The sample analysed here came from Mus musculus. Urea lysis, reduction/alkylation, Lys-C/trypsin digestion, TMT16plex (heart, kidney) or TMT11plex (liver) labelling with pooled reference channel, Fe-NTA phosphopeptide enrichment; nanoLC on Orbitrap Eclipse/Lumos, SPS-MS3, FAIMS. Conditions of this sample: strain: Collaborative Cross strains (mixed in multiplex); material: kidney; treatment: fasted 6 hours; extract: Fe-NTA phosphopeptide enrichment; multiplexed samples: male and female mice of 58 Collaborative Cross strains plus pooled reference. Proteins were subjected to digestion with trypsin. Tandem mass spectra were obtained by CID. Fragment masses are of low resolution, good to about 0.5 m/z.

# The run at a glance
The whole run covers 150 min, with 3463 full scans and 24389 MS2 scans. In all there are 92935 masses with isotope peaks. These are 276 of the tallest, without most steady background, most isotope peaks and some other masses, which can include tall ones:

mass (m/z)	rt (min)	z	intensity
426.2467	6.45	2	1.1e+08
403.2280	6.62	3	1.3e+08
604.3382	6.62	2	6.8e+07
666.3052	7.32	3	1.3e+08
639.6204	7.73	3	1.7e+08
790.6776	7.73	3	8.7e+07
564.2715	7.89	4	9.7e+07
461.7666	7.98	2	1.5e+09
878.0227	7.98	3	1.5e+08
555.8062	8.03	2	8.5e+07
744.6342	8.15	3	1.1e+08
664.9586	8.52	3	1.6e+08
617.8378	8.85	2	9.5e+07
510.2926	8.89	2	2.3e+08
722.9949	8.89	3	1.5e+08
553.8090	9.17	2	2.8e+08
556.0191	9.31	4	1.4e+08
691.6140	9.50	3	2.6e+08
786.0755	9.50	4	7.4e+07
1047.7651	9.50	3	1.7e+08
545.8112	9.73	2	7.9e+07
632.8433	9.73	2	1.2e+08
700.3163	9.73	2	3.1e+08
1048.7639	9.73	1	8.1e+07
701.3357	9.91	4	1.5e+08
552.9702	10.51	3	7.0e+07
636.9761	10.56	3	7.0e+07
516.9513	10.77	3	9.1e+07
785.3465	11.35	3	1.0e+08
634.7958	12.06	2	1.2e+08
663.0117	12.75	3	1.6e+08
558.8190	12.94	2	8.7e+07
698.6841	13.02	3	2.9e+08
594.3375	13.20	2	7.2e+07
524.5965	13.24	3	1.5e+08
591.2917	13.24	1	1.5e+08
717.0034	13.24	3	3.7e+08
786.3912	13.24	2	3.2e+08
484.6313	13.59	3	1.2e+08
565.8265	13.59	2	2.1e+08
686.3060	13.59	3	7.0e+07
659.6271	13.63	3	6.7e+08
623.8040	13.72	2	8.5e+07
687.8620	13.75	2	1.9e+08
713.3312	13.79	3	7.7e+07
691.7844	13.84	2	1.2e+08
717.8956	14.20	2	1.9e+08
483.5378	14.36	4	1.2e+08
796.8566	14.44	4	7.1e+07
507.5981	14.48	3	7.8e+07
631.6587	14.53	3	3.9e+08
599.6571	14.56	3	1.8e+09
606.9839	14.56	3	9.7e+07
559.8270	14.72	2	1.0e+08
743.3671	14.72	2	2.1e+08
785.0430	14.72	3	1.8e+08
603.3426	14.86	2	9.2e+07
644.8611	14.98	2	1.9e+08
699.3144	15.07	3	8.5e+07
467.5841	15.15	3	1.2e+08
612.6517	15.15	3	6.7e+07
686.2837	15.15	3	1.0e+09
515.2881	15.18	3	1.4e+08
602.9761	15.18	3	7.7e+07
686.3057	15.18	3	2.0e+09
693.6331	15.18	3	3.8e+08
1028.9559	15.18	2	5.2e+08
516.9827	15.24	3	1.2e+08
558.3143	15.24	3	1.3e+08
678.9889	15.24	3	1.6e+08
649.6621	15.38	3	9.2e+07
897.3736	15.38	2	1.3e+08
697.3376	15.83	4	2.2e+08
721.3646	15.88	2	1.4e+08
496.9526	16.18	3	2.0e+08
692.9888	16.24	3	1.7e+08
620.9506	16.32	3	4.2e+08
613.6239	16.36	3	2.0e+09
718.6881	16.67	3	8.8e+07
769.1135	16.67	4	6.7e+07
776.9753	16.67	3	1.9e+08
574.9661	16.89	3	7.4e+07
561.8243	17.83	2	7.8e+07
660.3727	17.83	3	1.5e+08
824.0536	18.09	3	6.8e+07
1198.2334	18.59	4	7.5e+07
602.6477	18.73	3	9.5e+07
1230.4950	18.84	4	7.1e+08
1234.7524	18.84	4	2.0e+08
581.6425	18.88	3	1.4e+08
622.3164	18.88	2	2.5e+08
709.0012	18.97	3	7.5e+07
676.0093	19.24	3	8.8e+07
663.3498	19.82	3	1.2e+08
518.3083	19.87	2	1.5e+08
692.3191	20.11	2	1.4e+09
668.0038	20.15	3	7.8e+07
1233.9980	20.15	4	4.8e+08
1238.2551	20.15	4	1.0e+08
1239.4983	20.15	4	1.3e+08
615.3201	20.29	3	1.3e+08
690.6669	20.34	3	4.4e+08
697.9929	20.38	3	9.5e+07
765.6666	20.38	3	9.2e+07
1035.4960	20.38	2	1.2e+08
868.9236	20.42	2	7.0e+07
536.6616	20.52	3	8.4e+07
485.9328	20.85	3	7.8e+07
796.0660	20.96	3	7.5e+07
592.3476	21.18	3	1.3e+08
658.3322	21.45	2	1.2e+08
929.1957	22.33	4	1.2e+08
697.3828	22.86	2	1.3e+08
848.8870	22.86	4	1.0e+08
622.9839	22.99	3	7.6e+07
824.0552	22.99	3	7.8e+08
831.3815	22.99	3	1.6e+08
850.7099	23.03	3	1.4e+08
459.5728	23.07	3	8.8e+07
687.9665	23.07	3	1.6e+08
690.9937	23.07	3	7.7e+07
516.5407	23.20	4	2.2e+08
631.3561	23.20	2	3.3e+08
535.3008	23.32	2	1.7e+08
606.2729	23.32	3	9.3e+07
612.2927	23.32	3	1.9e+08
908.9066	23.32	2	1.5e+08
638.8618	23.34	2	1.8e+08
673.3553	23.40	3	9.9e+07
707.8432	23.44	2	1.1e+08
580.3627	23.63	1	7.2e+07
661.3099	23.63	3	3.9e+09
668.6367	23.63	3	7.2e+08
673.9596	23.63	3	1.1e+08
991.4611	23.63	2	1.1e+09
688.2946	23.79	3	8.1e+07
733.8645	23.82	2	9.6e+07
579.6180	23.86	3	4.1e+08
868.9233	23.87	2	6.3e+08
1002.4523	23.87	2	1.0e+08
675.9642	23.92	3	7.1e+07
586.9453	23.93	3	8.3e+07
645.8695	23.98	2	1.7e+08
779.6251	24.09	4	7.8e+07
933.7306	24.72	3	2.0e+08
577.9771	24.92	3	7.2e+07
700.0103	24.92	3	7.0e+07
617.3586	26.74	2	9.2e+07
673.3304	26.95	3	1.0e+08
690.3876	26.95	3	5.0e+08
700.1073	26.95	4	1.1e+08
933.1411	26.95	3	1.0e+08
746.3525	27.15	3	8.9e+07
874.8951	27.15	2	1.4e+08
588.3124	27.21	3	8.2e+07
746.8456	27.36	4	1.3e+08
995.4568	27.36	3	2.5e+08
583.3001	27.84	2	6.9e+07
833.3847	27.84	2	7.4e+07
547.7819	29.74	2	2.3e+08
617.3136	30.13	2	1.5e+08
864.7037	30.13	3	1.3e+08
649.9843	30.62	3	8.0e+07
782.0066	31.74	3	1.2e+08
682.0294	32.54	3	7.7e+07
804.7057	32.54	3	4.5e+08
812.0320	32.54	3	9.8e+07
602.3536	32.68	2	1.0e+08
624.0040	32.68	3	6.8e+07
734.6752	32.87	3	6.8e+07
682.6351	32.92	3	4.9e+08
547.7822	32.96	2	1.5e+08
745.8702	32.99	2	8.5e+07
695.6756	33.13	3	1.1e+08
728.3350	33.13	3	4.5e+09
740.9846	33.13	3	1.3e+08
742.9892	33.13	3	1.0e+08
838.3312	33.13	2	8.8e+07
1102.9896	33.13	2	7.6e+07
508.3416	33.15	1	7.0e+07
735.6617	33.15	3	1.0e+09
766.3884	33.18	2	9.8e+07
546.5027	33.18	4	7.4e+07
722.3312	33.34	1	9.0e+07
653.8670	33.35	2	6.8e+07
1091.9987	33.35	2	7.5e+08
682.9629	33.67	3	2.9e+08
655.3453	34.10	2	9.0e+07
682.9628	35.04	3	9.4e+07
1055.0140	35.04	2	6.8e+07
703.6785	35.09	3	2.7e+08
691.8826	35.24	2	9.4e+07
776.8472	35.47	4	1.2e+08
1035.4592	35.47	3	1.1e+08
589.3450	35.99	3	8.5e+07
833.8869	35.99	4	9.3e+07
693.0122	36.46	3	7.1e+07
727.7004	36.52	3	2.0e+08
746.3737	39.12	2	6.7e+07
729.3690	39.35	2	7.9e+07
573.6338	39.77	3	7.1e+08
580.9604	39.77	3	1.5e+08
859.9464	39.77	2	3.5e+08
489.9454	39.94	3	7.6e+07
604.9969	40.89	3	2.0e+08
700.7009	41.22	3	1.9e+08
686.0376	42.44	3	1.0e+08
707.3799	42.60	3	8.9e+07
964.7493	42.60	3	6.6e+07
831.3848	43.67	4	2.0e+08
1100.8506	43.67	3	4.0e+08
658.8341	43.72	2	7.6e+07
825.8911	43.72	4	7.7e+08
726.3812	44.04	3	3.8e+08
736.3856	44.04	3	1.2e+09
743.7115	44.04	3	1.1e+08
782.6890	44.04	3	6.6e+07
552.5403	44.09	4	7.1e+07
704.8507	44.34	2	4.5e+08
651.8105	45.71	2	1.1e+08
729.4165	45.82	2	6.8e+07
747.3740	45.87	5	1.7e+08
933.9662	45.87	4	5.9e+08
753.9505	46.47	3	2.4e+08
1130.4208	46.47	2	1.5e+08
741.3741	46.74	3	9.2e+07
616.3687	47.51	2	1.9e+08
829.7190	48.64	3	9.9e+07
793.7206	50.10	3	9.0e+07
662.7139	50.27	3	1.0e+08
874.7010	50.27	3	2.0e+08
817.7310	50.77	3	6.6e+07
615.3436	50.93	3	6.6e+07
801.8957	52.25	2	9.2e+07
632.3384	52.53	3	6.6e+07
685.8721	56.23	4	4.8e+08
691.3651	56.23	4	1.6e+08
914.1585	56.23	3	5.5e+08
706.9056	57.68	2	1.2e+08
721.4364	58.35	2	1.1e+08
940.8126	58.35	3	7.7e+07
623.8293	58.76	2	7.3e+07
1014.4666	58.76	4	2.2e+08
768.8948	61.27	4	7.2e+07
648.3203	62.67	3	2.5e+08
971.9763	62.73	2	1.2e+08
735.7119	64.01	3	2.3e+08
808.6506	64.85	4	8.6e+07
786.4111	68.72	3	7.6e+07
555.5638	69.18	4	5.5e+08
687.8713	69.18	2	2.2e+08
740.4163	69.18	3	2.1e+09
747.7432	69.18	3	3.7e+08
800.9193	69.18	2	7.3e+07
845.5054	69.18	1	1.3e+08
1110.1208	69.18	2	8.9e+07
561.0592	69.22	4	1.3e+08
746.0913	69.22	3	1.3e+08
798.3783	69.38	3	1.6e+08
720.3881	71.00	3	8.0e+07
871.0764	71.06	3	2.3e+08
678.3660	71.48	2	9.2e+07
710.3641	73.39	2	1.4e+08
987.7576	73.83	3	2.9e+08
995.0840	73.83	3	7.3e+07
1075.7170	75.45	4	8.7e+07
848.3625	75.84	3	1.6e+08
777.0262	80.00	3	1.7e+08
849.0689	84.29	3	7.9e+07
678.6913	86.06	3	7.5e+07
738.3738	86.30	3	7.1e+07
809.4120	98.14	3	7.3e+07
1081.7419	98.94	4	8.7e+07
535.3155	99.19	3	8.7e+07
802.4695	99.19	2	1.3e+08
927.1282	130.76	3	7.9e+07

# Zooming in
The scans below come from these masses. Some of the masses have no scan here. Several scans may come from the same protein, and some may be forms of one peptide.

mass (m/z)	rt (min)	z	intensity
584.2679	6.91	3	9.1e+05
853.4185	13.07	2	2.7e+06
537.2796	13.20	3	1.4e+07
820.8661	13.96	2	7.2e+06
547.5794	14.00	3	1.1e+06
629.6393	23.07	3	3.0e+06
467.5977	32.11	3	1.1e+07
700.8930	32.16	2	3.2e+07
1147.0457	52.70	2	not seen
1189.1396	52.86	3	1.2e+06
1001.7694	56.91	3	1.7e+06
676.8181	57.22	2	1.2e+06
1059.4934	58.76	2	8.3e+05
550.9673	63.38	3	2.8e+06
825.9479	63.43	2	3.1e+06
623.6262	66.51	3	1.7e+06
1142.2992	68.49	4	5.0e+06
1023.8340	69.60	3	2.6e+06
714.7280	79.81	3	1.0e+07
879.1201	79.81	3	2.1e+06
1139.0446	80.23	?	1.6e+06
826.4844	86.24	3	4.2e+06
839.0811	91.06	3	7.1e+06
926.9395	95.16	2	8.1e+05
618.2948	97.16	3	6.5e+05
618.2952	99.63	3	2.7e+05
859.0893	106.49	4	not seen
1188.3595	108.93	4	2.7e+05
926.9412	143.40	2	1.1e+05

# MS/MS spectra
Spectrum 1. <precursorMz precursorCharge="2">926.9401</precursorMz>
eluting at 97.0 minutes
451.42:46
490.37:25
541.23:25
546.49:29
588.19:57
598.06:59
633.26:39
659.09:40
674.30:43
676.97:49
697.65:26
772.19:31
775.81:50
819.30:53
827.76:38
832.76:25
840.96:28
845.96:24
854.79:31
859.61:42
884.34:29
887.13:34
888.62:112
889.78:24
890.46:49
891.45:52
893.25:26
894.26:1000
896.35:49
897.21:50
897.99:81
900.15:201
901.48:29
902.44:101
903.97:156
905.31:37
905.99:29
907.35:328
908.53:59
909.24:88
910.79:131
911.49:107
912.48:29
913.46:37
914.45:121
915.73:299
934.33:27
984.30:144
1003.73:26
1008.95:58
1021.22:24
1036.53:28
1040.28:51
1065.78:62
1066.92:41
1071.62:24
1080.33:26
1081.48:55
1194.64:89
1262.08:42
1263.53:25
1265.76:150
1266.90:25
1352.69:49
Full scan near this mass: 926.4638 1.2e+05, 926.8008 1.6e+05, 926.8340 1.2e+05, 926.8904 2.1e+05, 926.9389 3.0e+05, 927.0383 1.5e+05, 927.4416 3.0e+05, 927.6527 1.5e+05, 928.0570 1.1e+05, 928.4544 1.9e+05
Ranking:
1. (+304.21)-AAVQMEFLASS(+79.97)ESV, 65%
2. (+304.21)-AAVQMEFLASSES(+79.97)V, 25%
The fragments leave the site open.
Protein: Solute carrier family 2, facilitated glucose transporter member 2 (Slc2a2, P14246)
Interpreted peaks under the best match: 1265.76 (b9), 1194.64 (b8), 588.19 (y5), 1352.69 (b10), 659.09 (y6), 772.19 (y7), 901.48 (y8-H2O), 546.49 (b3), 1266.90 (b9 isotope), 490.37 (y5-H3PO4)

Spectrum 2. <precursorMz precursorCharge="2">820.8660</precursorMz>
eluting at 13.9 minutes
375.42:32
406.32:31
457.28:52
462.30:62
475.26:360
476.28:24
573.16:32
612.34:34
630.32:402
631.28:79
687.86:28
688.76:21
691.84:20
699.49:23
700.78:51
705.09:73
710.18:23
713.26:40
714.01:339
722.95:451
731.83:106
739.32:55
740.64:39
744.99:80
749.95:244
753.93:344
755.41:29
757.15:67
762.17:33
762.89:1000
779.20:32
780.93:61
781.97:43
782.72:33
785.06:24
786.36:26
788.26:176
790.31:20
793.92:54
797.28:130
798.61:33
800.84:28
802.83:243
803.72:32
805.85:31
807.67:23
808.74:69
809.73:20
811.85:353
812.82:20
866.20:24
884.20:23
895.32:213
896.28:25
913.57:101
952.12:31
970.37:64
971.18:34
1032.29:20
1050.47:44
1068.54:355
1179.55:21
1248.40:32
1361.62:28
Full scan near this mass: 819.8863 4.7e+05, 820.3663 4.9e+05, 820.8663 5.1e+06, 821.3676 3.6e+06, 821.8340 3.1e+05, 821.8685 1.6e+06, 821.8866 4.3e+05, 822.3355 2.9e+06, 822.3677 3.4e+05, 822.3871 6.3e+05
Ranking:
1. (+304.21)-TS(+79.97)PSSS(+79.97)PASLSR, 95%
Protein: Choline-phosphate cytidylyltransferase A (Pcyt1a, P49586)
Interpreted peaks: 630.32 (y6), 475.26 (b2-H3PO4), 1068.54 (y10), 811.85 (parent-H2O(2+)), 797.28 (y7), 913.57 (b6-H3PO4), 631.28 (y6 isotope), 970.37 (y10-H3PO4), 462.30 (y4), 739.32 (b4-H2O), 1050.47 (y10-H2O), 612.34 (y6-H2O), 971.18 (y10-H3PO4 isotope), 1248.40 (b9-H2O), 573.16 (b2), 406.32 (b1), 1361.62 (b10-H2O), 786.36 (y8-H3PO4), 476.28 (b2-H3PO4 isotope), 699.49 (y7-H3PO4), 1179.55 (b8)

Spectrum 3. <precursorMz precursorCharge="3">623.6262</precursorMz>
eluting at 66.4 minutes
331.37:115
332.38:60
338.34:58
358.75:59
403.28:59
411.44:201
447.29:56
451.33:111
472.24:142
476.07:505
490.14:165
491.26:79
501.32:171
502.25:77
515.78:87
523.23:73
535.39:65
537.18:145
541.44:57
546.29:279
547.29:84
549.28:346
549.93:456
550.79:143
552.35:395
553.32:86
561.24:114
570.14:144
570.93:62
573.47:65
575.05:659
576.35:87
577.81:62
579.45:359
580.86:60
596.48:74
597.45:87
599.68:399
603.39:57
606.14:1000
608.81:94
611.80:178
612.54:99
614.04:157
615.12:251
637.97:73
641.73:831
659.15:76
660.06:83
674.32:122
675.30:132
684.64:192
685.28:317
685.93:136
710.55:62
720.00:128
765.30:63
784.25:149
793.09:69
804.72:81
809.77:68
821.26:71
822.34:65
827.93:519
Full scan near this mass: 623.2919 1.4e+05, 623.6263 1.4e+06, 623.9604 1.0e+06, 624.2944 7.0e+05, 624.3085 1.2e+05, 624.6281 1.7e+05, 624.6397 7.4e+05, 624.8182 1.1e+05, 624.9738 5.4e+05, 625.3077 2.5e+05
Ranking:
1. (+304.21)-AAVQM(+15.99)EFLASSES(+79.97)V, 75%
2. (+304.21)-AAVQM(+15.99)EFLASS(+79.97)ESV, 15%
The fragments leave the site open.
Protein: Solute carrier family 2, facilitated glucose transporter member 2 (Slc2a2, P14246)
Interpreted peaks under the best match: 606.14 (b8(2+)), 641.73 (b9(2+)), 549.28 (b7(2+)), 685.28 (b10(2+)), 546.29 (b3), 501.32 (y4), 490.14 (y5-H3PO4), 570.14 (y5-H2O), 674.32 (b4 or y7-H3PO4), 561.24 (y6-H3PO4), 547.29 (b3 isotope), 502.25 (y4 isotope), 659.15 (y6), 793.09 (b12(2+)), 403.28 (y4-H3PO4), 447.29 (b2)

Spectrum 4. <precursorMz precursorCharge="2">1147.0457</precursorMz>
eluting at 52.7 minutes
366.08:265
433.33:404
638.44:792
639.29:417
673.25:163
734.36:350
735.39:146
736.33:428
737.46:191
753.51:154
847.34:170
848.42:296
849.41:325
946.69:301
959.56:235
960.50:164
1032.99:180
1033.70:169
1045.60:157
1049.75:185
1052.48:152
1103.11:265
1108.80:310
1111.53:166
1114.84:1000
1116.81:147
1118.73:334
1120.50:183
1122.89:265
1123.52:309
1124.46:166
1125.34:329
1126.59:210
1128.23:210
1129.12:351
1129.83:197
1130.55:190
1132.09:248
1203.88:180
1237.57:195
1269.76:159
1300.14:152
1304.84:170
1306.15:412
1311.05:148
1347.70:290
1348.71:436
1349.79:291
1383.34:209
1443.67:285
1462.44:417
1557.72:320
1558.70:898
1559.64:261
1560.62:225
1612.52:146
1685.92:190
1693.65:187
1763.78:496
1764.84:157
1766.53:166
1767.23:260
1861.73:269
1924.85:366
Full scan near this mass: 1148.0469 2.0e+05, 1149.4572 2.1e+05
Ranking:
1. (+304.21)-QPGFPQPSPSDDPSLS(+79.97)PR, 80%
2. (+304.21)-QPGFPQPSPSDDPS(+79.97)LSPR, 20%
The fragments leave the site open.
Protein: Protein phosphatase 1 regulatory subunit 14A (Ppp1r14a, Q91VC7)
Interpreted peaks under the best match: 638.44 (y6-H3PO4), 1763.78 (y16), 736.33 (y6), 639.29 (y5), 1462.44 (y13), 433.33 (b1), 734.36 (b4), 1557.72 (b12), 1559.64 (y14), 959.56 (b6), 1560.62 (y14 isotope), 1237.57 (y11), 737.46 (y6 isotope), 960.50 (b6 isotope), 1764.84 (y16 isotope), 753.51 (y7-H3PO4), 1052.48 (y10-H3PO4), 735.39 (b4 isotope)

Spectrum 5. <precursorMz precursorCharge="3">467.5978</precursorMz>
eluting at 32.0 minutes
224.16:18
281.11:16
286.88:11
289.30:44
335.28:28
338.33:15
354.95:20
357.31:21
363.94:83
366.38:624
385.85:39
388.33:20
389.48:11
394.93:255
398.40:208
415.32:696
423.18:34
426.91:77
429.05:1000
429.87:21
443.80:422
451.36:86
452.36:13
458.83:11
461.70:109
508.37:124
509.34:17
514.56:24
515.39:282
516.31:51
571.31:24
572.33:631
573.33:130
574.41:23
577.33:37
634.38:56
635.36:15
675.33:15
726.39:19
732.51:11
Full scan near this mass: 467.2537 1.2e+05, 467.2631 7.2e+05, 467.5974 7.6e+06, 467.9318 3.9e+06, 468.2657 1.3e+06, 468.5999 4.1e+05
Ranking:
1. (+304.21)-PLGPGS(+79.97)GK(+304.21), 99%
Protein: Cytochrome P450 4B1 (Cyp4b1, Q64462)
Interpreted peaks: 415.32 (y5(2+)), 572.33 (b3), 366.38 (y5-H3PO4(2+) or y4(2+)), 443.80 (y6(2+)), 515.39 (b2), 394.93 (y6-H3PO4(2+)), 398.40 (b6-H3PO4(2+)), 573.33 (b3 isotope), 508.37 (y2), 461.70 (parent-H2O(3+)), 451.36 (y1), 363.94 (b5(2+)), 426.91 (b7-H3PO4(2+)), 634.38 (y4-H3PO4), 516.31 (b2 isotope), 289.30 (y3-H3PO4(2+)), 577.33 (y3-H3PO4), 335.28 (b4(2+)), 509.34 (y2 isotope), 635.36 (y4-H3PO4 isotope), 452.36 (y1 isotope)

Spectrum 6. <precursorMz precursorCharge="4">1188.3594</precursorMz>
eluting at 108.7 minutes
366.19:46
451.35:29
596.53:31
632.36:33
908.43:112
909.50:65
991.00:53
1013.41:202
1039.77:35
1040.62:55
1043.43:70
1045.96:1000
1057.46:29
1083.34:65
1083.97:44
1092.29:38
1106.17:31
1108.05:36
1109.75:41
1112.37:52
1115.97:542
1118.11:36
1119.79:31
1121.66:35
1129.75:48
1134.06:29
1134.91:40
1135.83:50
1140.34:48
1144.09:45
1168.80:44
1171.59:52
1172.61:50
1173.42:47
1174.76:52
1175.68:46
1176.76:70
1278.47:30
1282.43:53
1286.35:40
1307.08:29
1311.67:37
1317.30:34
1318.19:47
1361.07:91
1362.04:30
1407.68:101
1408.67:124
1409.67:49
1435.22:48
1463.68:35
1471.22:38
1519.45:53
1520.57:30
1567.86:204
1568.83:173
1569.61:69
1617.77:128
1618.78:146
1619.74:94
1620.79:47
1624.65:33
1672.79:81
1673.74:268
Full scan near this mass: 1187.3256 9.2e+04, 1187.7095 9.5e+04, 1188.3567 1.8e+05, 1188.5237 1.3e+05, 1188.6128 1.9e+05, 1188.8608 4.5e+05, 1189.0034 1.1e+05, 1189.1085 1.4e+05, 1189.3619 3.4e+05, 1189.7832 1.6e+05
Ranking:
1. (+304.21)-ANAAFEPDASEPLPPPPSPEDEEPPRPIVLSTQS(+79.97)PAALK(+304.21), 40%
2. (+304.21)-ANAAFEPDASEPLPPPPS(+79.97)PEDEEPPRPIVLSTQSPAALK(+304.21), 35%
3. (+304.21)-ANAAFEPDASEPLPPPPSPEDEEPPRPIVLS(+79.97)TQSPAALK(+304.21), 10%
The fragments leave the site open.
Protein: Rho guanine nucleotide exchange factor 16 (Arhgef16, Q3U5C8)
Interpreted peaks under the best match: 1617.77 (b13), 908.43 (b6), 1407.68 (b11), 1672.79 (y28(2+)), 909.50 (b6 isotope), 632.36 (b4), 1278.47 (b10), 451.35 (y1)

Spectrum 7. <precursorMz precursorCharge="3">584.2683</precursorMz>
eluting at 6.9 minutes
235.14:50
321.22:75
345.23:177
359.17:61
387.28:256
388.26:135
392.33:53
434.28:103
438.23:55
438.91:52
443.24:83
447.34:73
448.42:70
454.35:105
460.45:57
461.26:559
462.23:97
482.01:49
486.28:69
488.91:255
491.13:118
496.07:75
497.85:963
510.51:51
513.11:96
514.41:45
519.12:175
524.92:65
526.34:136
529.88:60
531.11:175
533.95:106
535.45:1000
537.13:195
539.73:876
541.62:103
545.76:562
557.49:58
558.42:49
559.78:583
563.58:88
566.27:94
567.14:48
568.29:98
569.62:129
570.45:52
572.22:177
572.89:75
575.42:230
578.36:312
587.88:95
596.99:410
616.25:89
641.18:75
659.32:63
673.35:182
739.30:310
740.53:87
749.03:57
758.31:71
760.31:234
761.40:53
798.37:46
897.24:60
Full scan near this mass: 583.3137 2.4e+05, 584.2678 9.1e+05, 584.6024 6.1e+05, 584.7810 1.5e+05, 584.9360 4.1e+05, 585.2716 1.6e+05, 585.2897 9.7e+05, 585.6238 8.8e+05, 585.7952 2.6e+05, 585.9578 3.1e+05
Ranking:
1. (+304.21)-SS(+79.97)PTPHSGPC(+57.02)PSR, 95%
Protein: Proline-rich protein 5 (Prr5, Q812A5)
Interpreted peaks: 497.85 (y9(2+)), 539.73 (b7(2+)), 461.26 (b2-H3PO4), 596.99 (y11(2+)), 578.36 (parent-H2O(3+)), 739.30 (b4-H2O), 488.91 (y9-H2O(2+)), 760.31 (y7), 673.35 (y6), 519.12 (y4), 491.13 (b7-H3PO4(2+)), 568.29 (b8(2+) or b9-H3PO4(2+)), 462.23 (b2-H3PO4 isotope), 587.88 (y11-H2O(2+)), 616.25 (y5), 447.34 (b6-H3PO4(2+)), 659.32 (b4-H3PO4), 359.17 (y3), 897.24 (y8), 761.40 (y7 isotope), 392.33 (b1)

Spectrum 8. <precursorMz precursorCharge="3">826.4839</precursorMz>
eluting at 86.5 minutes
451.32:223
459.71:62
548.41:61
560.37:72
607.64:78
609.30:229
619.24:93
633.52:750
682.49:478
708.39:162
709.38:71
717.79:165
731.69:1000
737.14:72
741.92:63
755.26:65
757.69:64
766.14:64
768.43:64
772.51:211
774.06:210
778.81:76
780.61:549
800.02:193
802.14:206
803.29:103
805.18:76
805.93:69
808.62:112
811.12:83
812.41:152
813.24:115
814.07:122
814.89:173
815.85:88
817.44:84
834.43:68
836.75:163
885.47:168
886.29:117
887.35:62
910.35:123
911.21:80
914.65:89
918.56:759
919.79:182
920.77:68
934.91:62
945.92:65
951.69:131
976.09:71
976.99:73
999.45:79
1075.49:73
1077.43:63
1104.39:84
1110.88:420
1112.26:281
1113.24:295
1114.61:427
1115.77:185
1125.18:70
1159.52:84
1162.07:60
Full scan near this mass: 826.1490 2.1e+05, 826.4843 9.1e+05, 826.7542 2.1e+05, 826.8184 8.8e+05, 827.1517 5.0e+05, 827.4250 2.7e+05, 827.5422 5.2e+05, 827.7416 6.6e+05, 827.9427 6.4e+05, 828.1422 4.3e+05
Ranking:
1. (+304.21)-SVS(+79.97)C(+57.02)LK(+304.21)PVPIVGTK(+304.21), 50%
2. (+304.21)-S(+79.97)VSC(+57.02)LK(+304.21)PVPIVGTK(+304.21), 45%
The fragments leave the site open.
Protein: Saccharopine dehydrogenase-like oxidoreductase (Sccpdh, Q8R127)
Interpreted peaks under the best match: 731.69 (b8-H3PO4(2+)), 918.56 (y6), 633.52 (b6-H3PO4(2+)), 780.61 (b8(2+)), 682.49 (b6(2+)), 1114.61 (y8), 609.30 (y3), 451.32 (y1), 774.06 (y9(2+)), 1115.77 (y8 isotope), 885.47 (b10(2+)), 836.75 (b10-H3PO4(2+)), 708.39 (y4), 914.65 (b12-H3PO4(2+)), 560.37 (b3-H3PO4), 709.38 (y4 isotope), 934.91 (b11(2+)), 459.71 (y6(2+))

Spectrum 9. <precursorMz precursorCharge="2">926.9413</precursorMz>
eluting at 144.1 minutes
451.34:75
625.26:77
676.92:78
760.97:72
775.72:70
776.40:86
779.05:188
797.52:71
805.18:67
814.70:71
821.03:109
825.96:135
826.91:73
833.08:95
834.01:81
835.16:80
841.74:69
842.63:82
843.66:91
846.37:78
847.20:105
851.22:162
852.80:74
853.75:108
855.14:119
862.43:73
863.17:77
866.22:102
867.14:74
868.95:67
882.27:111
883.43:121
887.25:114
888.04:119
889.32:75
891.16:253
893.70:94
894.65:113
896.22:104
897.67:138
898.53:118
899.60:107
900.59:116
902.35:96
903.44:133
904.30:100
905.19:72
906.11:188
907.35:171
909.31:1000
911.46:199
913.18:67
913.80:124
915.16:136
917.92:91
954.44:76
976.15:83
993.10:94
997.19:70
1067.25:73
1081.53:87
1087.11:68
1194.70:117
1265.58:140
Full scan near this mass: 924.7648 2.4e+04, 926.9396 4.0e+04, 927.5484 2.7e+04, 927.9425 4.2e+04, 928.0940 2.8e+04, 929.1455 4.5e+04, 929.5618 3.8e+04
Ranking:
1. (+304.21)-AAVQMEFLASS(+79.97)ESV, 45%
2. (+304.21)-AAVQMEFLASSES(+79.97)V, 35%
3. (+304.21)-AAVQMEFLAS(+79.97)SESV, 10%
The fragments leave the site open.
Protein: Solute carrier family 2, facilitated glucose transporter member 2 (Slc2a2, P14246)
Interpreted peaks under the best match: 1265.58 (b9), 1194.70 (b8), 917.92 (parent-H2O(2+)), 1081.53 (b7 or y10-H3PO4)

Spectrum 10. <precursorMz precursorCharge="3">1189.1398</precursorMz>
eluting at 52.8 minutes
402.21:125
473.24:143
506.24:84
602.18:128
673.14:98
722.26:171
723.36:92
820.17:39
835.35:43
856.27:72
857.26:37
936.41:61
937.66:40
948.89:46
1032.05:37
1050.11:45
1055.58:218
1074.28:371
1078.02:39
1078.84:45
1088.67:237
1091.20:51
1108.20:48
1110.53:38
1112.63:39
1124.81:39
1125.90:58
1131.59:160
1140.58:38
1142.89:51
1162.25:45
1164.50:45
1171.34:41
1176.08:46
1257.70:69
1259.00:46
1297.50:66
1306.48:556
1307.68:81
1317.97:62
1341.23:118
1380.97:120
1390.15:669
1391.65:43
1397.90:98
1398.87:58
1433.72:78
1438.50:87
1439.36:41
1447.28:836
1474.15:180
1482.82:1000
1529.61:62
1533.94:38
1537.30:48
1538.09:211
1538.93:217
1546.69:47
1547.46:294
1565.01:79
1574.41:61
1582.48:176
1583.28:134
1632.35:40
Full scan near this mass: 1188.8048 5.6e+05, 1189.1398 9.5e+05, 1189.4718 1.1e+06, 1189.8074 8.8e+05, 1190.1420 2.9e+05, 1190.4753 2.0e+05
Ranking: not identified

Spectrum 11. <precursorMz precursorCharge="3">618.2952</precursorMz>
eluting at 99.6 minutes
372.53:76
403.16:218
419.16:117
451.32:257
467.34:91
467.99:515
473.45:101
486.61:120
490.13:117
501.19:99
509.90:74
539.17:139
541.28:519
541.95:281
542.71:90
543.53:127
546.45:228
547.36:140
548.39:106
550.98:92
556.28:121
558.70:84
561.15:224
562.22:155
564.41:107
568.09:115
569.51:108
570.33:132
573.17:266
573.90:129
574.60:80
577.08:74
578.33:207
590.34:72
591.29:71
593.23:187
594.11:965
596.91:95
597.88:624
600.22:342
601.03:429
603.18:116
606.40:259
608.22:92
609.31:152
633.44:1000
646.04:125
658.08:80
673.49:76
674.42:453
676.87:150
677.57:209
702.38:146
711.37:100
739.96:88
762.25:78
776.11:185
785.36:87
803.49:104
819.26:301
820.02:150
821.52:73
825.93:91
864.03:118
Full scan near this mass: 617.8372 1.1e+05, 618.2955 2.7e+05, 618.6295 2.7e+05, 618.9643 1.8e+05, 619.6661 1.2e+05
Ranking:
1. (+304.21)-AAVQMEFLASS(+79.97)ESV, 55%
2. (+304.21)-AAVQMEFLASSES(+79.97)V, 30%
The fragments leave the site open.
Protein: Solute carrier family 2, facilitated glucose transporter member 2 (Slc2a2, P14246)
Interpreted peaks under the best match: 633.44 (b9(2+)), 597.88 (b8(2+)), 541.28 (b7(2+)), 674.42 (b4), 819.26 (b13-H3PO4(2+)), 546.45 (b3), 403.16 (y4-H3PO4), 776.11 (b12-H3PO4(2+)), 676.87 (b10(2+)), 490.13 (y5-H3PO4), 711.37 (b11-H3PO4(2+)), 501.19 (y4), 821.52 (y8-H3PO4)

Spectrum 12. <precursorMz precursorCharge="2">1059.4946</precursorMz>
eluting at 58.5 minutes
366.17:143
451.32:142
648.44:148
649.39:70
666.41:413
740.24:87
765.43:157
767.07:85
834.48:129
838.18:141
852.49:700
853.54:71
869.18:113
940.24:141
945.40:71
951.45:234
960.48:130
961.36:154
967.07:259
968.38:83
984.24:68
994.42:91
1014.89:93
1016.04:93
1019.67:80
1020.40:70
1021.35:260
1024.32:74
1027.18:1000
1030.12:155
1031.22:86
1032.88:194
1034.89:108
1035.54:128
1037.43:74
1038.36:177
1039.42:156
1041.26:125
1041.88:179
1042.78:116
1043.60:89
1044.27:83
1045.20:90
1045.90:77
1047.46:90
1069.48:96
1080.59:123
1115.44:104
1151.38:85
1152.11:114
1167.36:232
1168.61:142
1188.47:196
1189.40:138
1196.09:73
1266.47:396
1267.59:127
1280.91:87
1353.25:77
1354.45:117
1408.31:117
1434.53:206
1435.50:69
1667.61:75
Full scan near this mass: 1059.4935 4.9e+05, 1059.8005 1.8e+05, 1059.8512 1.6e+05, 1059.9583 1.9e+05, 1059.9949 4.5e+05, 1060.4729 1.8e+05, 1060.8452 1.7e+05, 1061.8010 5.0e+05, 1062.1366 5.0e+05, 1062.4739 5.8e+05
Ranking:
1. (+42.01)-ALS(+79.97)EDEAEAEVSVNTK(+304.21), 99%
Protein: Centrosomal protein of 68 kDa (Cep68, Q8C0D9)
Interpreted peaks: 852.49 (y5), 666.41 (y3), 1266.47 (b11), 951.45 (y6), 1167.36 (b10), 1434.53 (b13-H2O), 1038.36 (b9), 765.43 (y4), 648.44 (y3-H2O), 366.17 (a3), 451.32 (y1), 838.18 (b7), 834.48 (y5-H2O), 1267.59 (b11 isotope), 1080.59 (y7), 1069.48 (b10-H3PO4), 740.24 (b7-H3PO4), 767.07 (b6), 1667.61 (b15), 853.54 (y5 isotope), 1020.40 (b9-H2O), 1435.50 (b13-H2O isotope)

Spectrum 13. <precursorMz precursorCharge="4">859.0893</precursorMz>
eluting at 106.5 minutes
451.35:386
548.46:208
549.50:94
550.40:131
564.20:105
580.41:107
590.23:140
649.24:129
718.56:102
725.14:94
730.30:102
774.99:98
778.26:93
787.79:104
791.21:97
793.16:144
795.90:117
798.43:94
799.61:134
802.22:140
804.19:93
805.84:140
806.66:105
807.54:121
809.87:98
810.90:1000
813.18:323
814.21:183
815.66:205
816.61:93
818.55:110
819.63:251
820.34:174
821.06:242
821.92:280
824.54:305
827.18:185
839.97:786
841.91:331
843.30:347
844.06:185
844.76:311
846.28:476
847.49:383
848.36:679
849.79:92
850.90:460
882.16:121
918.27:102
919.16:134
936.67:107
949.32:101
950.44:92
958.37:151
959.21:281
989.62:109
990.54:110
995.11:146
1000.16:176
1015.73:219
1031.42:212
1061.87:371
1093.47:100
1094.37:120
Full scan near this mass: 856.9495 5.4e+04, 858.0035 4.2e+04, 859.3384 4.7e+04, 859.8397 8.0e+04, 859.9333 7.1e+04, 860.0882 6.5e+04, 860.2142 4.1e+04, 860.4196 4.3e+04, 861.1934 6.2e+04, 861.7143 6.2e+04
Ranking: no confident match

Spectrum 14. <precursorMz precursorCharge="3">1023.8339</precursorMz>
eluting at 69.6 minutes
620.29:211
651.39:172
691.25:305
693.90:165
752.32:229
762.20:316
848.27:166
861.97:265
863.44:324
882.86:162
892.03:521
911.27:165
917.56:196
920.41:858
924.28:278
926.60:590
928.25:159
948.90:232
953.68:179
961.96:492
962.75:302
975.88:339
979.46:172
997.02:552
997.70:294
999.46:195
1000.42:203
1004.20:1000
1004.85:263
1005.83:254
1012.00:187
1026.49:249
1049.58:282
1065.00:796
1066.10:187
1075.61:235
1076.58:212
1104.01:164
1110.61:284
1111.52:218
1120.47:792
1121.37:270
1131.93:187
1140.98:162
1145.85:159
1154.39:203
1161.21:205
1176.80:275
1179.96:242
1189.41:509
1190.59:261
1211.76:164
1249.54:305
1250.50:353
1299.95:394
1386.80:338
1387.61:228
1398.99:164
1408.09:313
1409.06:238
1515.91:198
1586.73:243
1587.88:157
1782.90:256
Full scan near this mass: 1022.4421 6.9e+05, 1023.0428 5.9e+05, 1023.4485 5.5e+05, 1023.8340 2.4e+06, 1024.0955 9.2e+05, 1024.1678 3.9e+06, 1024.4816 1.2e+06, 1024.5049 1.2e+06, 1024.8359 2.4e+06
Ranking:
1. (+304.21)-S(+79.97)YNTPLLNPVAEHEAEGTAASGTSIR, 70%
2. (+304.21)-SYNT(+79.97)PLLNPVAEHEAEGTAASGTSIR, 30%
The fragments leave the site open.
Protein: Proline-rich protein 5 (Prr5, Q812A5)
Interpreted peaks under the best match: 920.41 (y10), 1120.47 (y12), 926.60 (b14-H3PO4(2+)), 892.03 (y18(2+)), 961.96 (b15-H3PO4(2+)), 1299.95 (y25(2+)), 975.88 (b14(2+)), 1386.80 (y14), 863.44 (y9), 762.20 (y8), 691.25 (y7), 1249.54 (y13), 1110.61 (y22(2+)), 1049.58 (y11), 1176.80 (b20-H3PO4(2+)), 1121.37 (y12 isotope), 861.97 (b13-H3PO4(2+)), 1782.90 (y18), 1026.49 (b16-H3PO4(2+)), 1586.73 (y16), 1075.61 (b16(2+) or b7-H3PO4), 948.90 (y19(2+)), 752.32 (b4-H3PO4), 1387.61 (y14 isotope), 620.29 (y6), 1161.21 (y23(2+)), 1154.39 (b18(2+)), 651.39 (b3-H3PO4), 911.27 (b13(2+)), 693.90 (y14(2+)), 1398.99 (b25-H3PO4(2+)), 1104.01 (b17(2+)), 1140.98 (b19-H3PO4(2+)), 1587.88 (y16 isotope)

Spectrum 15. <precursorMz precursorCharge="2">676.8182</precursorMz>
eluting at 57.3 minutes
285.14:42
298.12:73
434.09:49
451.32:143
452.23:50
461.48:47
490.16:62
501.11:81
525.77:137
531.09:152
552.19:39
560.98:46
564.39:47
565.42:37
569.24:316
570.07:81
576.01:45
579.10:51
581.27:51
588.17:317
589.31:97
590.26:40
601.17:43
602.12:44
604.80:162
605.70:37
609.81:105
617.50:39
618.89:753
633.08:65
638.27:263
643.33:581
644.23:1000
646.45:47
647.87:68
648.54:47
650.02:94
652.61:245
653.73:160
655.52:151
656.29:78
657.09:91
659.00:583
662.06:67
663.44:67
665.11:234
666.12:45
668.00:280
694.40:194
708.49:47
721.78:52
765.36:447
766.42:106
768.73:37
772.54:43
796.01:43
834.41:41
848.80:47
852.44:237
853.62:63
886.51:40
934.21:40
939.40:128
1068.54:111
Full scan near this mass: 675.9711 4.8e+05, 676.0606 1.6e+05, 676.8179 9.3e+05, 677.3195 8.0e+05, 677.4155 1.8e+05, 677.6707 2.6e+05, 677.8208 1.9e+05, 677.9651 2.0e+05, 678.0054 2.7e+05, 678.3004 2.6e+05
Ranking:
1. (+304.21)-EFLASSES(+79.97)V, 95%
Protein: Solute carrier family 2, facilitated glucose transporter member 2 (Slc2a2, P14246)
Interpreted peaks: 659.00 (y6), 765.36 (b4), 588.17 (y5), 668.00 (parent-H2O(2+)), 852.44 (b5), 694.40 (b3), 939.40 (b6), 1068.54 (b7), 766.42 (b4 isotope), 589.31 (y5 isotope), 501.11 (y4), 853.62 (b5 isotope), 490.16 (y5-H3PO4), 581.27 (b2), 434.09 (b1), 285.14 (y2), 834.41 (b5-H2O)

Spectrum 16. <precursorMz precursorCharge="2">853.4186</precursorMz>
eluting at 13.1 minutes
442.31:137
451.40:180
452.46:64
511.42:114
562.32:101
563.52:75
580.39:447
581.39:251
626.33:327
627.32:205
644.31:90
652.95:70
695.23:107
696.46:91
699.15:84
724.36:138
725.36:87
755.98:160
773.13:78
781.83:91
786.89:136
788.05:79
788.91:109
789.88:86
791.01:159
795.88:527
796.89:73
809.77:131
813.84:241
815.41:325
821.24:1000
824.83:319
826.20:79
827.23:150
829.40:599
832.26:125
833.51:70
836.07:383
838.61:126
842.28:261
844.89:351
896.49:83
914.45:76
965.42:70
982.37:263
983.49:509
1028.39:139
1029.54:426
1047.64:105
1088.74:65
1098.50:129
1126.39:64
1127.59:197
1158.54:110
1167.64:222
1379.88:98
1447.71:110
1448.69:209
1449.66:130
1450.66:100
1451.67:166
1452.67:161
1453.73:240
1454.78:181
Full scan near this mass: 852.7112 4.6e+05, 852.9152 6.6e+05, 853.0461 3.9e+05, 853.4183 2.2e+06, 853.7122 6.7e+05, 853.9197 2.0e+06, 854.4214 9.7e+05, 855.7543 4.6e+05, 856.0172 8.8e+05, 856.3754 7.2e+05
Ranking:
1. (+304.21)-HS(+79.97)DSSLDEK(+304.21), 60%
2. (+304.21)-HSDS(+79.97)SLDEK(+304.21), 20%
3. (+304.21)-HSDSS(+79.97)LDEK(+304.21), 20%
The fragments leave the site open.
Protein: Rho guanine nucleotide exchange factor 16 (Arhgef16, Q3U5C8)
Interpreted peaks under the best match: 580.39 (y2), 844.89 (parent-H2O(2+)), 626.33 (b3-H3PO4), 982.37 (y6), 451.40 (y1), 1028.39 (b7-H3PO4), 724.36 (b3), 442.31 (b1), 511.42 (b2-H3PO4), 695.23 (y3), 562.32 (y2-H2O), 965.42 (y6-NH3), 452.46 (y1 isotope), 1126.39 (b7)

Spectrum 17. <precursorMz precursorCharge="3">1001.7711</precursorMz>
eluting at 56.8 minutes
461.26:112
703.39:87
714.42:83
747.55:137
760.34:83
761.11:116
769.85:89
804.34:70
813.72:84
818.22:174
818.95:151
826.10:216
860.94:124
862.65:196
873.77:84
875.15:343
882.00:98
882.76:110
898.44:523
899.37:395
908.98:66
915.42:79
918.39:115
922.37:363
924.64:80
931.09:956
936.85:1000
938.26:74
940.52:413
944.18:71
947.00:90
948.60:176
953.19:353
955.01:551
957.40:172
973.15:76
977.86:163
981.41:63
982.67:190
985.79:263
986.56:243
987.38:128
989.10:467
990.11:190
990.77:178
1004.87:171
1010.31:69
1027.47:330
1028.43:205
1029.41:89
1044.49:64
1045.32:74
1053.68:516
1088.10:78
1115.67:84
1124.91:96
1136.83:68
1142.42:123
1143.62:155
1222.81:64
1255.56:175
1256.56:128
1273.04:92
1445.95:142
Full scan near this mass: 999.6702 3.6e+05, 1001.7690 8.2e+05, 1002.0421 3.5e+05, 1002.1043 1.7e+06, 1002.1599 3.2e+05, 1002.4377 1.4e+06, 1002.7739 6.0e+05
Ranking:
1. (+304.21)-GLNTS(+79.97)HES(+79.97)DDDILDEPSGPVGTQR, 45%
2. (+304.21)-GLNT(+79.97)SHES(+79.97)DDDILDEPSGPVGTQR, 25%
3. (+304.21)-GLNT(+79.97)S(+79.97)HESDDDILDEPSGPVGTQR, 20%
The fragments leave the site open.
Protein: Rho guanine nucleotide exchange factor 16 (Arhgef16, Q3U5C8)
Interpreted peaks under the best match: 931.09 (b13(2+)), 898.44 (y9), 1053.68 (b15(2+)), 989.10 (b14(2+)), 922.37 (b13-H2O(2+)), 875.15 (b12(2+)), 1027.47 (y10), 826.10 (b12-H3PO4(2+)), 1028.43 (y10 isotope), 1255.56 (y12), 818.22 (b11(2+)), 1256.56 (y12 isotope), 1142.42 (y11), 461.26 (y4), 882.76 (b13-H3PO4(2+)), 1124.91 (b18-H3PO4(2+)), 703.39 (b9(2+)), 714.42 (y7), 1010.31 (y10-NH3), 1044.49 (b15-H2O(2+))

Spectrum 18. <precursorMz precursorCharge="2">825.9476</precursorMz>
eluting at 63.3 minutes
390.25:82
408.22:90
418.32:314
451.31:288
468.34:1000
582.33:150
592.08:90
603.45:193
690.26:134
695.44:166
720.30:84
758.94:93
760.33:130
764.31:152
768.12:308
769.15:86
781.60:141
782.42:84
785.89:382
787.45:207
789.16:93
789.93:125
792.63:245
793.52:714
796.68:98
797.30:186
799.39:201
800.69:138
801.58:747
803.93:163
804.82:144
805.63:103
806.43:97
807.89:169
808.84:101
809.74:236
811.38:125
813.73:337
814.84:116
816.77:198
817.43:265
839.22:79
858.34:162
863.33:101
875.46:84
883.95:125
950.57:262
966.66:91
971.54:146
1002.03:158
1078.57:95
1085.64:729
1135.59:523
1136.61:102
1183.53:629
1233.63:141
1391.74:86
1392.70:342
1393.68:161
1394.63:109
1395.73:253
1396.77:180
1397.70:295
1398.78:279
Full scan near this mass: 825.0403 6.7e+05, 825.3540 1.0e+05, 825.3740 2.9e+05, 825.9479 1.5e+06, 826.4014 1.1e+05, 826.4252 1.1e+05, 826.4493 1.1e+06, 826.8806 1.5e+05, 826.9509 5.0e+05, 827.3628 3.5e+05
Ranking:
1. (+304.21)-LGQSVS(+79.97)LNPPVR, 90%
2. (+304.21)-LGQS(+79.97)VSLNPPVR, 5%
The fragments leave the site open.
Protein: GTP-binding protein REM 1 (Rem1, O35929)
Interpreted peaks under the best match: 468.34 (y4), 1085.64 (b8-H3PO4), 1183.53 (b8), 1135.59 (y11-H3PO4), 418.32 (b1), 451.31 (y4-NH3), 950.57 (y9-H3PO4), 603.45 (b3), 695.44 (y6), 582.33 (y5), 971.54 (b7-H3PO4), 1233.63 (y11), 690.26 (b4), 1136.61 (y11-H3PO4 isotope), 1078.57 (y10-H3PO4), 390.25 (a1)

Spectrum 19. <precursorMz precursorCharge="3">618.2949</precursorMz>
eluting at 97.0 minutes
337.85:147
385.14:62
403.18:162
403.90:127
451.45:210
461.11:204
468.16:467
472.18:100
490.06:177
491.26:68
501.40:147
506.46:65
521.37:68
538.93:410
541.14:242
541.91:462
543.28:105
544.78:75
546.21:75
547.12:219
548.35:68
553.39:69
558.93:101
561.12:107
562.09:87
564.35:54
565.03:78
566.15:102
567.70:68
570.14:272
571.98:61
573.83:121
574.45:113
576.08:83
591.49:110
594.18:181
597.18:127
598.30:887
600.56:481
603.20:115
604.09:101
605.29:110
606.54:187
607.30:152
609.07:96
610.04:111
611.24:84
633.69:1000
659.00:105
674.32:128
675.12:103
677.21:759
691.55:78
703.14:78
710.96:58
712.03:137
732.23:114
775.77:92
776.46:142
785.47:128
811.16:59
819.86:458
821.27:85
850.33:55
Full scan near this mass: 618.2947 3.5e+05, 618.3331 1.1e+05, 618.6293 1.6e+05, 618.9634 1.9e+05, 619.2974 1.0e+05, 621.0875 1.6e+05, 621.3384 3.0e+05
Ranking:
1. (+304.21)-AAVQMEFLASSES(+79.97)V, 45%
2. (+304.21)-AAVQMEFLASS(+79.97)ESV, 35%
3. (+304.21)-AAVQMEFLAS(+79.97)SESV, 10%
The fragments leave the site open.
Protein: Solute carrier family 2, facilitated glucose transporter member 2 (Slc2a2, P14246)
Interpreted peaks under the best match: 633.69 (b9(2+)), 598.30 (b8(2+)), 677.21 (b10(2+)), 819.86 (b13-H3PO4(2+)), 570.14 (y5-H2O), 403.18 (y4-H3PO4), 674.32 (b4 or y7-H3PO4), 546.21 (b3)

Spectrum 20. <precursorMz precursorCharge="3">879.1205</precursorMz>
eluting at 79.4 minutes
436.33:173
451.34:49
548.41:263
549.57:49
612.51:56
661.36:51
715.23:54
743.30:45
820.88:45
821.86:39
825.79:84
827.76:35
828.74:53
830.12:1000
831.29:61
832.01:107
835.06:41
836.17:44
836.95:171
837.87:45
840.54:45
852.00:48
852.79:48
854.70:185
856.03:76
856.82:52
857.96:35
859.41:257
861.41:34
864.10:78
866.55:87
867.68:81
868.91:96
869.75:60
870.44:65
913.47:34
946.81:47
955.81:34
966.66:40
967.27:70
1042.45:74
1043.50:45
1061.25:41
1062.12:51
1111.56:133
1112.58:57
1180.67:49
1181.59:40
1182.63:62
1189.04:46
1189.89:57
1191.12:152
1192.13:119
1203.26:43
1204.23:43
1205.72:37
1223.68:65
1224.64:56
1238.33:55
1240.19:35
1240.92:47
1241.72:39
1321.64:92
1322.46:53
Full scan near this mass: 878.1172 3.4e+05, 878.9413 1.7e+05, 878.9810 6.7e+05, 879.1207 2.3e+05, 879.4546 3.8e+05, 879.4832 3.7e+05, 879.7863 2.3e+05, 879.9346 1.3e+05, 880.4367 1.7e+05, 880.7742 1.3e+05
Ranking: unassigned

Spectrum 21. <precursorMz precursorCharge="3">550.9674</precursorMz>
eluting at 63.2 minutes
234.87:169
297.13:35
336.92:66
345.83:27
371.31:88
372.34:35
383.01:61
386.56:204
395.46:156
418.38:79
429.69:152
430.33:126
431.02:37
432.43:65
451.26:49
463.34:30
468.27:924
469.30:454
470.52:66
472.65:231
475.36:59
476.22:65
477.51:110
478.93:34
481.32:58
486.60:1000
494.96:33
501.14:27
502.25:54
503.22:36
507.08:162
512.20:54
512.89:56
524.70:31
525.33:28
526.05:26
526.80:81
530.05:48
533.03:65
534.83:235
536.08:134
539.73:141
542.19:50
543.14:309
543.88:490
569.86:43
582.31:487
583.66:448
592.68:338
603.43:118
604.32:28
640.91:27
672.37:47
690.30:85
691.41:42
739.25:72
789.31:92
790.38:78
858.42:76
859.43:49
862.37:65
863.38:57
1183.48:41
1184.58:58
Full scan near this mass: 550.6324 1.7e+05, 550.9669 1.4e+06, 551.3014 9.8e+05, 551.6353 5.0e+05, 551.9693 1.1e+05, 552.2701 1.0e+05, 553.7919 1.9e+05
Same neutral mass as scan 18, in a different charge state and at about the same time. Recurring here: scan 18's b1, b3, b4, b8, y4 and y5.
Ranking:
1. (+304.21)-LGQSVS(+79.97)LNPPVR, 99%
Protein: GTP-binding protein REM 1 (Rem1, O35929)
Interpreted peaks: 486.60 (b7-H3PO4(2+)), 468.27 (y4), 582.31 (y5), 583.66 (b8-H2O(2+)), 592.68 (b8(2+)), 543.14 (b8-H3PO4(2+)), 472.65 (y8-H2O(2+) or y8-NH3(2+)), 234.87 (y4(2+)), 395.46 (b5(2+)), 429.69 (b6-H3PO4(2+)), 539.73 (y10-H3PO4(2+)), 603.43 (b3), 789.31 (b5), 371.31 (y3), 690.30 (b4), 418.38 (b1), 858.42 (b6-H3PO4), 862.37 (y7), 475.36 (b2), 481.32 (y8(2+)), 451.26 (y4-NH3), 859.43 (b6-H3PO4 isotope), 672.37 (b4-H2O), 691.41 (b4 isotope), 1183.48 (b8), 478.93 (b6(2+)), 524.70 (y9(2+)), 604.32 (b3 isotope)

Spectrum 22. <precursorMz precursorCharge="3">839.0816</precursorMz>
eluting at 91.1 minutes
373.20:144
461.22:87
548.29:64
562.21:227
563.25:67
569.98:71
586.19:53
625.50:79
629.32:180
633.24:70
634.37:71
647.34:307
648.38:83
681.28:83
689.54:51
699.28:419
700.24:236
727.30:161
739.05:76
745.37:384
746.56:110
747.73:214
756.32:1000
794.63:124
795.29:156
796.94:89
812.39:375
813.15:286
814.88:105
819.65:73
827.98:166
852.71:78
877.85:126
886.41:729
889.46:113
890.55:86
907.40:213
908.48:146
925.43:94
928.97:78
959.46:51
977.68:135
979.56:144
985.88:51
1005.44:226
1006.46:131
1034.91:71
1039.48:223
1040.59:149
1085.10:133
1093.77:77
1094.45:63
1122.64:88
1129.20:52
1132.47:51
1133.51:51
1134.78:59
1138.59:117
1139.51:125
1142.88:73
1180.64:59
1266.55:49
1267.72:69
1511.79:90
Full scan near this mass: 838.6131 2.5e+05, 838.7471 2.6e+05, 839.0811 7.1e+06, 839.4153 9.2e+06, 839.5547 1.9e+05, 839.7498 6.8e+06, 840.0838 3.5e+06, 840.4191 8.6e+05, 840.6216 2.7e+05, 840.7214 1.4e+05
Ranking:
1. (+304.21)-SS(+79.97)SVPYPFQVNLLHNSEGR, 55%
2. (+304.21)-S(+79.97)SSVPYPFQVNLLHNSEGR, 35%
3. (+304.21)-SSS(+79.97)VPYPFQVNLLHNSEGR, 5%
The fragments leave the site open.
Protein: Rho guanine nucleotide exchange factor 16 (Arhgef16, Q3U5C8)
Interpreted peaks under the best match: 756.32 (y13(2+)), 886.41 (y15(2+)), 699.28 (y6), 745.37 (b4), 812.39 (y7), 647.34 (b4-H3PO4), 700.24 (y6 isotope), 562.21 (y5), 1005.44 (b6), 1039.48 (y9), 907.40 (y8-H2O or b6-H3PO4), 727.30 (b4-H2O), 1040.59 (y9 isotope), 373.20 (b4(2+) or b5-H3PO4(2+)), 977.68 (b14(2+)), 1006.46 (b6 isotope), 1138.59 (y10), 746.56 (b4 isotope), 925.43 (y8), 461.22 (b2-H3PO4), 648.38 (b4-H3PO4 isotope), 681.28 (y6-H2O), 928.97 (b14-H3PO4(2+)), 1093.77 (b17-H3PO4(2+)), 739.05 (b10(2+)), 569.98 (y10(2+)), 563.25 (y5 isotope), 548.29 (b3-H3PO4), 689.54 (b9(2+)), 1266.55 (y11)

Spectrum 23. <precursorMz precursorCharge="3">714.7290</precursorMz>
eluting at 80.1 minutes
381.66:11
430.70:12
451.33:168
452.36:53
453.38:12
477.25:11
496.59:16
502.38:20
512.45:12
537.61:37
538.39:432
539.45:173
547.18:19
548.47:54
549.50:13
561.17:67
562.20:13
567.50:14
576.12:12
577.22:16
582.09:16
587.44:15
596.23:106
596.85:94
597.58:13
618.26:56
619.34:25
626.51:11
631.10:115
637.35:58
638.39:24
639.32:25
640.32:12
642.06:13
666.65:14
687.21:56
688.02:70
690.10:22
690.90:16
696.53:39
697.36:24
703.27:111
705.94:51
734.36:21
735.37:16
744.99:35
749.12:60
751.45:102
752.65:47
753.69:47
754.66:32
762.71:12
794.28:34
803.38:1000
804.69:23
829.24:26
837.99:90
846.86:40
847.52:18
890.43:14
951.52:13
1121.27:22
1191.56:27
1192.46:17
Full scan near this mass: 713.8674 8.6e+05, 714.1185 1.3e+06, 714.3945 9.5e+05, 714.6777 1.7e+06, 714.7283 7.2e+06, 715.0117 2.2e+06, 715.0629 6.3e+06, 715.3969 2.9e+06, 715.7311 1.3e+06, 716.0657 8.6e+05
Ranking:
1. (+304.21)-TET(+79.97)PPPLASLNVSK(+304.21), 90%
2. (+304.21)-T(+79.97)ETPPPLASLNVSK(+304.21), 10%
The fragments leave the site open.
Protein: Protein LSM12 (Lsm12, Q9D0R8)
Interpreted peaks under the best match: 803.38 (b12(2+)), 538.39 (y2), 539.45 (y2 isotope), 451.33 (y1), 631.10 (b9-H2O(2+)), 596.23 (b8(2+)), 751.45 (y4), 637.35 (y3), 618.26 (b3-H3PO4), 452.36 (y1 isotope), 752.65 (y4 isotope), 696.53 (b10(2+)), 1191.56 (b8), 638.39 (y3 isotope), 804.69 (y12(2+)), 734.36 (y4-NH3), 1192.46 (b8 isotope)

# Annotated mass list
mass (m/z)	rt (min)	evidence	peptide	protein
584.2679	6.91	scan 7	(+304.21)-SS(+79.97)PTPHSGPC(+57.02)PSR	Prr5
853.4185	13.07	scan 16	(+304.21)-HS(+79.97)DSSLDEK(+304.21) (site uncertain)	Arhgef16
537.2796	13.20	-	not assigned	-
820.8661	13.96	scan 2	(+304.21)-TS(+79.97)PSSS(+79.97)PASLSR	Pcyt1a
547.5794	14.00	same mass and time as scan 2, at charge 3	(+304.21)-TS(+79.97)PSSS(+79.97)PASLSR	Pcyt1a
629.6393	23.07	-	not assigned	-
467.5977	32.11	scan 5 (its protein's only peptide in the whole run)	(+304.21)-PLGPGS(+79.97)GK(+304.21)	Cyp4b1 (rests on one peptide)
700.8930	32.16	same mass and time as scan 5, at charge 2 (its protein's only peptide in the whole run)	(+304.21)-PLGPGS(+79.97)GK(+304.21)	Cyp4b1 (rests on one peptide)
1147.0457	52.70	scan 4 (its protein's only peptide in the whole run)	(+304.21)-QPGFPQPSPSDDPSLS(+79.97)PR (site uncertain)	Ppp1r14a (rests on one peptide)
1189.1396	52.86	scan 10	not assigned	-
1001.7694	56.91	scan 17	(+304.21)-GLNTS(+79.97)HES(+79.97)DDDILDEPSGPVGTQR (site uncertain)	Arhgef16
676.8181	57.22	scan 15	(+304.21)-EFLASSES(+79.97)V	Slc2a2
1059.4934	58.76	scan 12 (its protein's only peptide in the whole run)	(+42.01)-ALS(+79.97)EDEAEAEVSVNTK(+304.21)	Cep68 (rests on one peptide)
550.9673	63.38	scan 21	(+304.21)-LGQSVS(+79.97)LNPPVR	Rem1
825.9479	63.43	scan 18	(+304.21)-LGQSVS(+79.97)LNPPVR (site uncertain)	Rem1
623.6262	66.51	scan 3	(+304.21)-AAVQM(+15.99)EFLASSES(+79.97)V (site uncertain)	Slc2a2
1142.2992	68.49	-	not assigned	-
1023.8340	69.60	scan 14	(+304.21)-S(+79.97)YNTPLLNPVAEHEAEGTAASGTSIR (site uncertain)	Prr5
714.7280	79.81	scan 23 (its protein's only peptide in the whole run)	(+304.21)-TET(+79.97)PPPLASLNVSK(+304.21) (site uncertain)	Lsm12 (rests on one peptide)
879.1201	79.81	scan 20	not assigned	-
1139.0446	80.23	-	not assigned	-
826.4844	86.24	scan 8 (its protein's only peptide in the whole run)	(+304.21)-SVS(+79.97)C(+57.02)LK(+304.21)PVPIVGTK(+304.21) (site uncertain)	Sccpdh (rests on one peptide)
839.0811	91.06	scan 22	(+304.21)-SS(+79.97)SVPYPFQVNLLHNSEGR (site uncertain)	Arhgef16
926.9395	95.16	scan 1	(+304.21)-AAVQMEFLASS(+79.97)ESV (site uncertain)	Slc2a2
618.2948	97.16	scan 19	(+304.21)-AAVQMEFLASSES(+79.97)V (site uncertain)	Slc2a2
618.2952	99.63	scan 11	(+304.21)-AAVQMEFLASS(+79.97)ESV (site uncertain)	Slc2a2
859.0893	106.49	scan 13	not assigned	-
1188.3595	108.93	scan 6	(+304.21)-ANAAFEPDASEPLPPPPSPEDEEPPRPIVLSTQS(+79.97)PAALK(+304.21) (site uncertain)	Arhgef16
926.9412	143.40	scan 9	(+304.21)-AAVQMEFLASS(+79.97)ESV (site uncertain)	Slc2a2

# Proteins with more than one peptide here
- Scans 1, 3, 9, 11, 15 and 19: 2 peptides of Solute carrier family 2, facilitated glucose transporter member 2 (Slc2a2, P14246). These scans cover residues 510-523 of its 523 residues.
- Scans 6, 16, 17 and 22: 4 peptides of Rho guanine nucleotide exchange factor 16 (Arhgef16, Q3U5C8). These scans cover residues 5-13, 46-84, 227-250 and 580-598 of its 713 residues.
- Scans 7 and 14: 2 peptides of Proline-rich protein 5 (Prr5, Q812A5). These scans cover residues 255-280 and 310-322 of its 387 residues.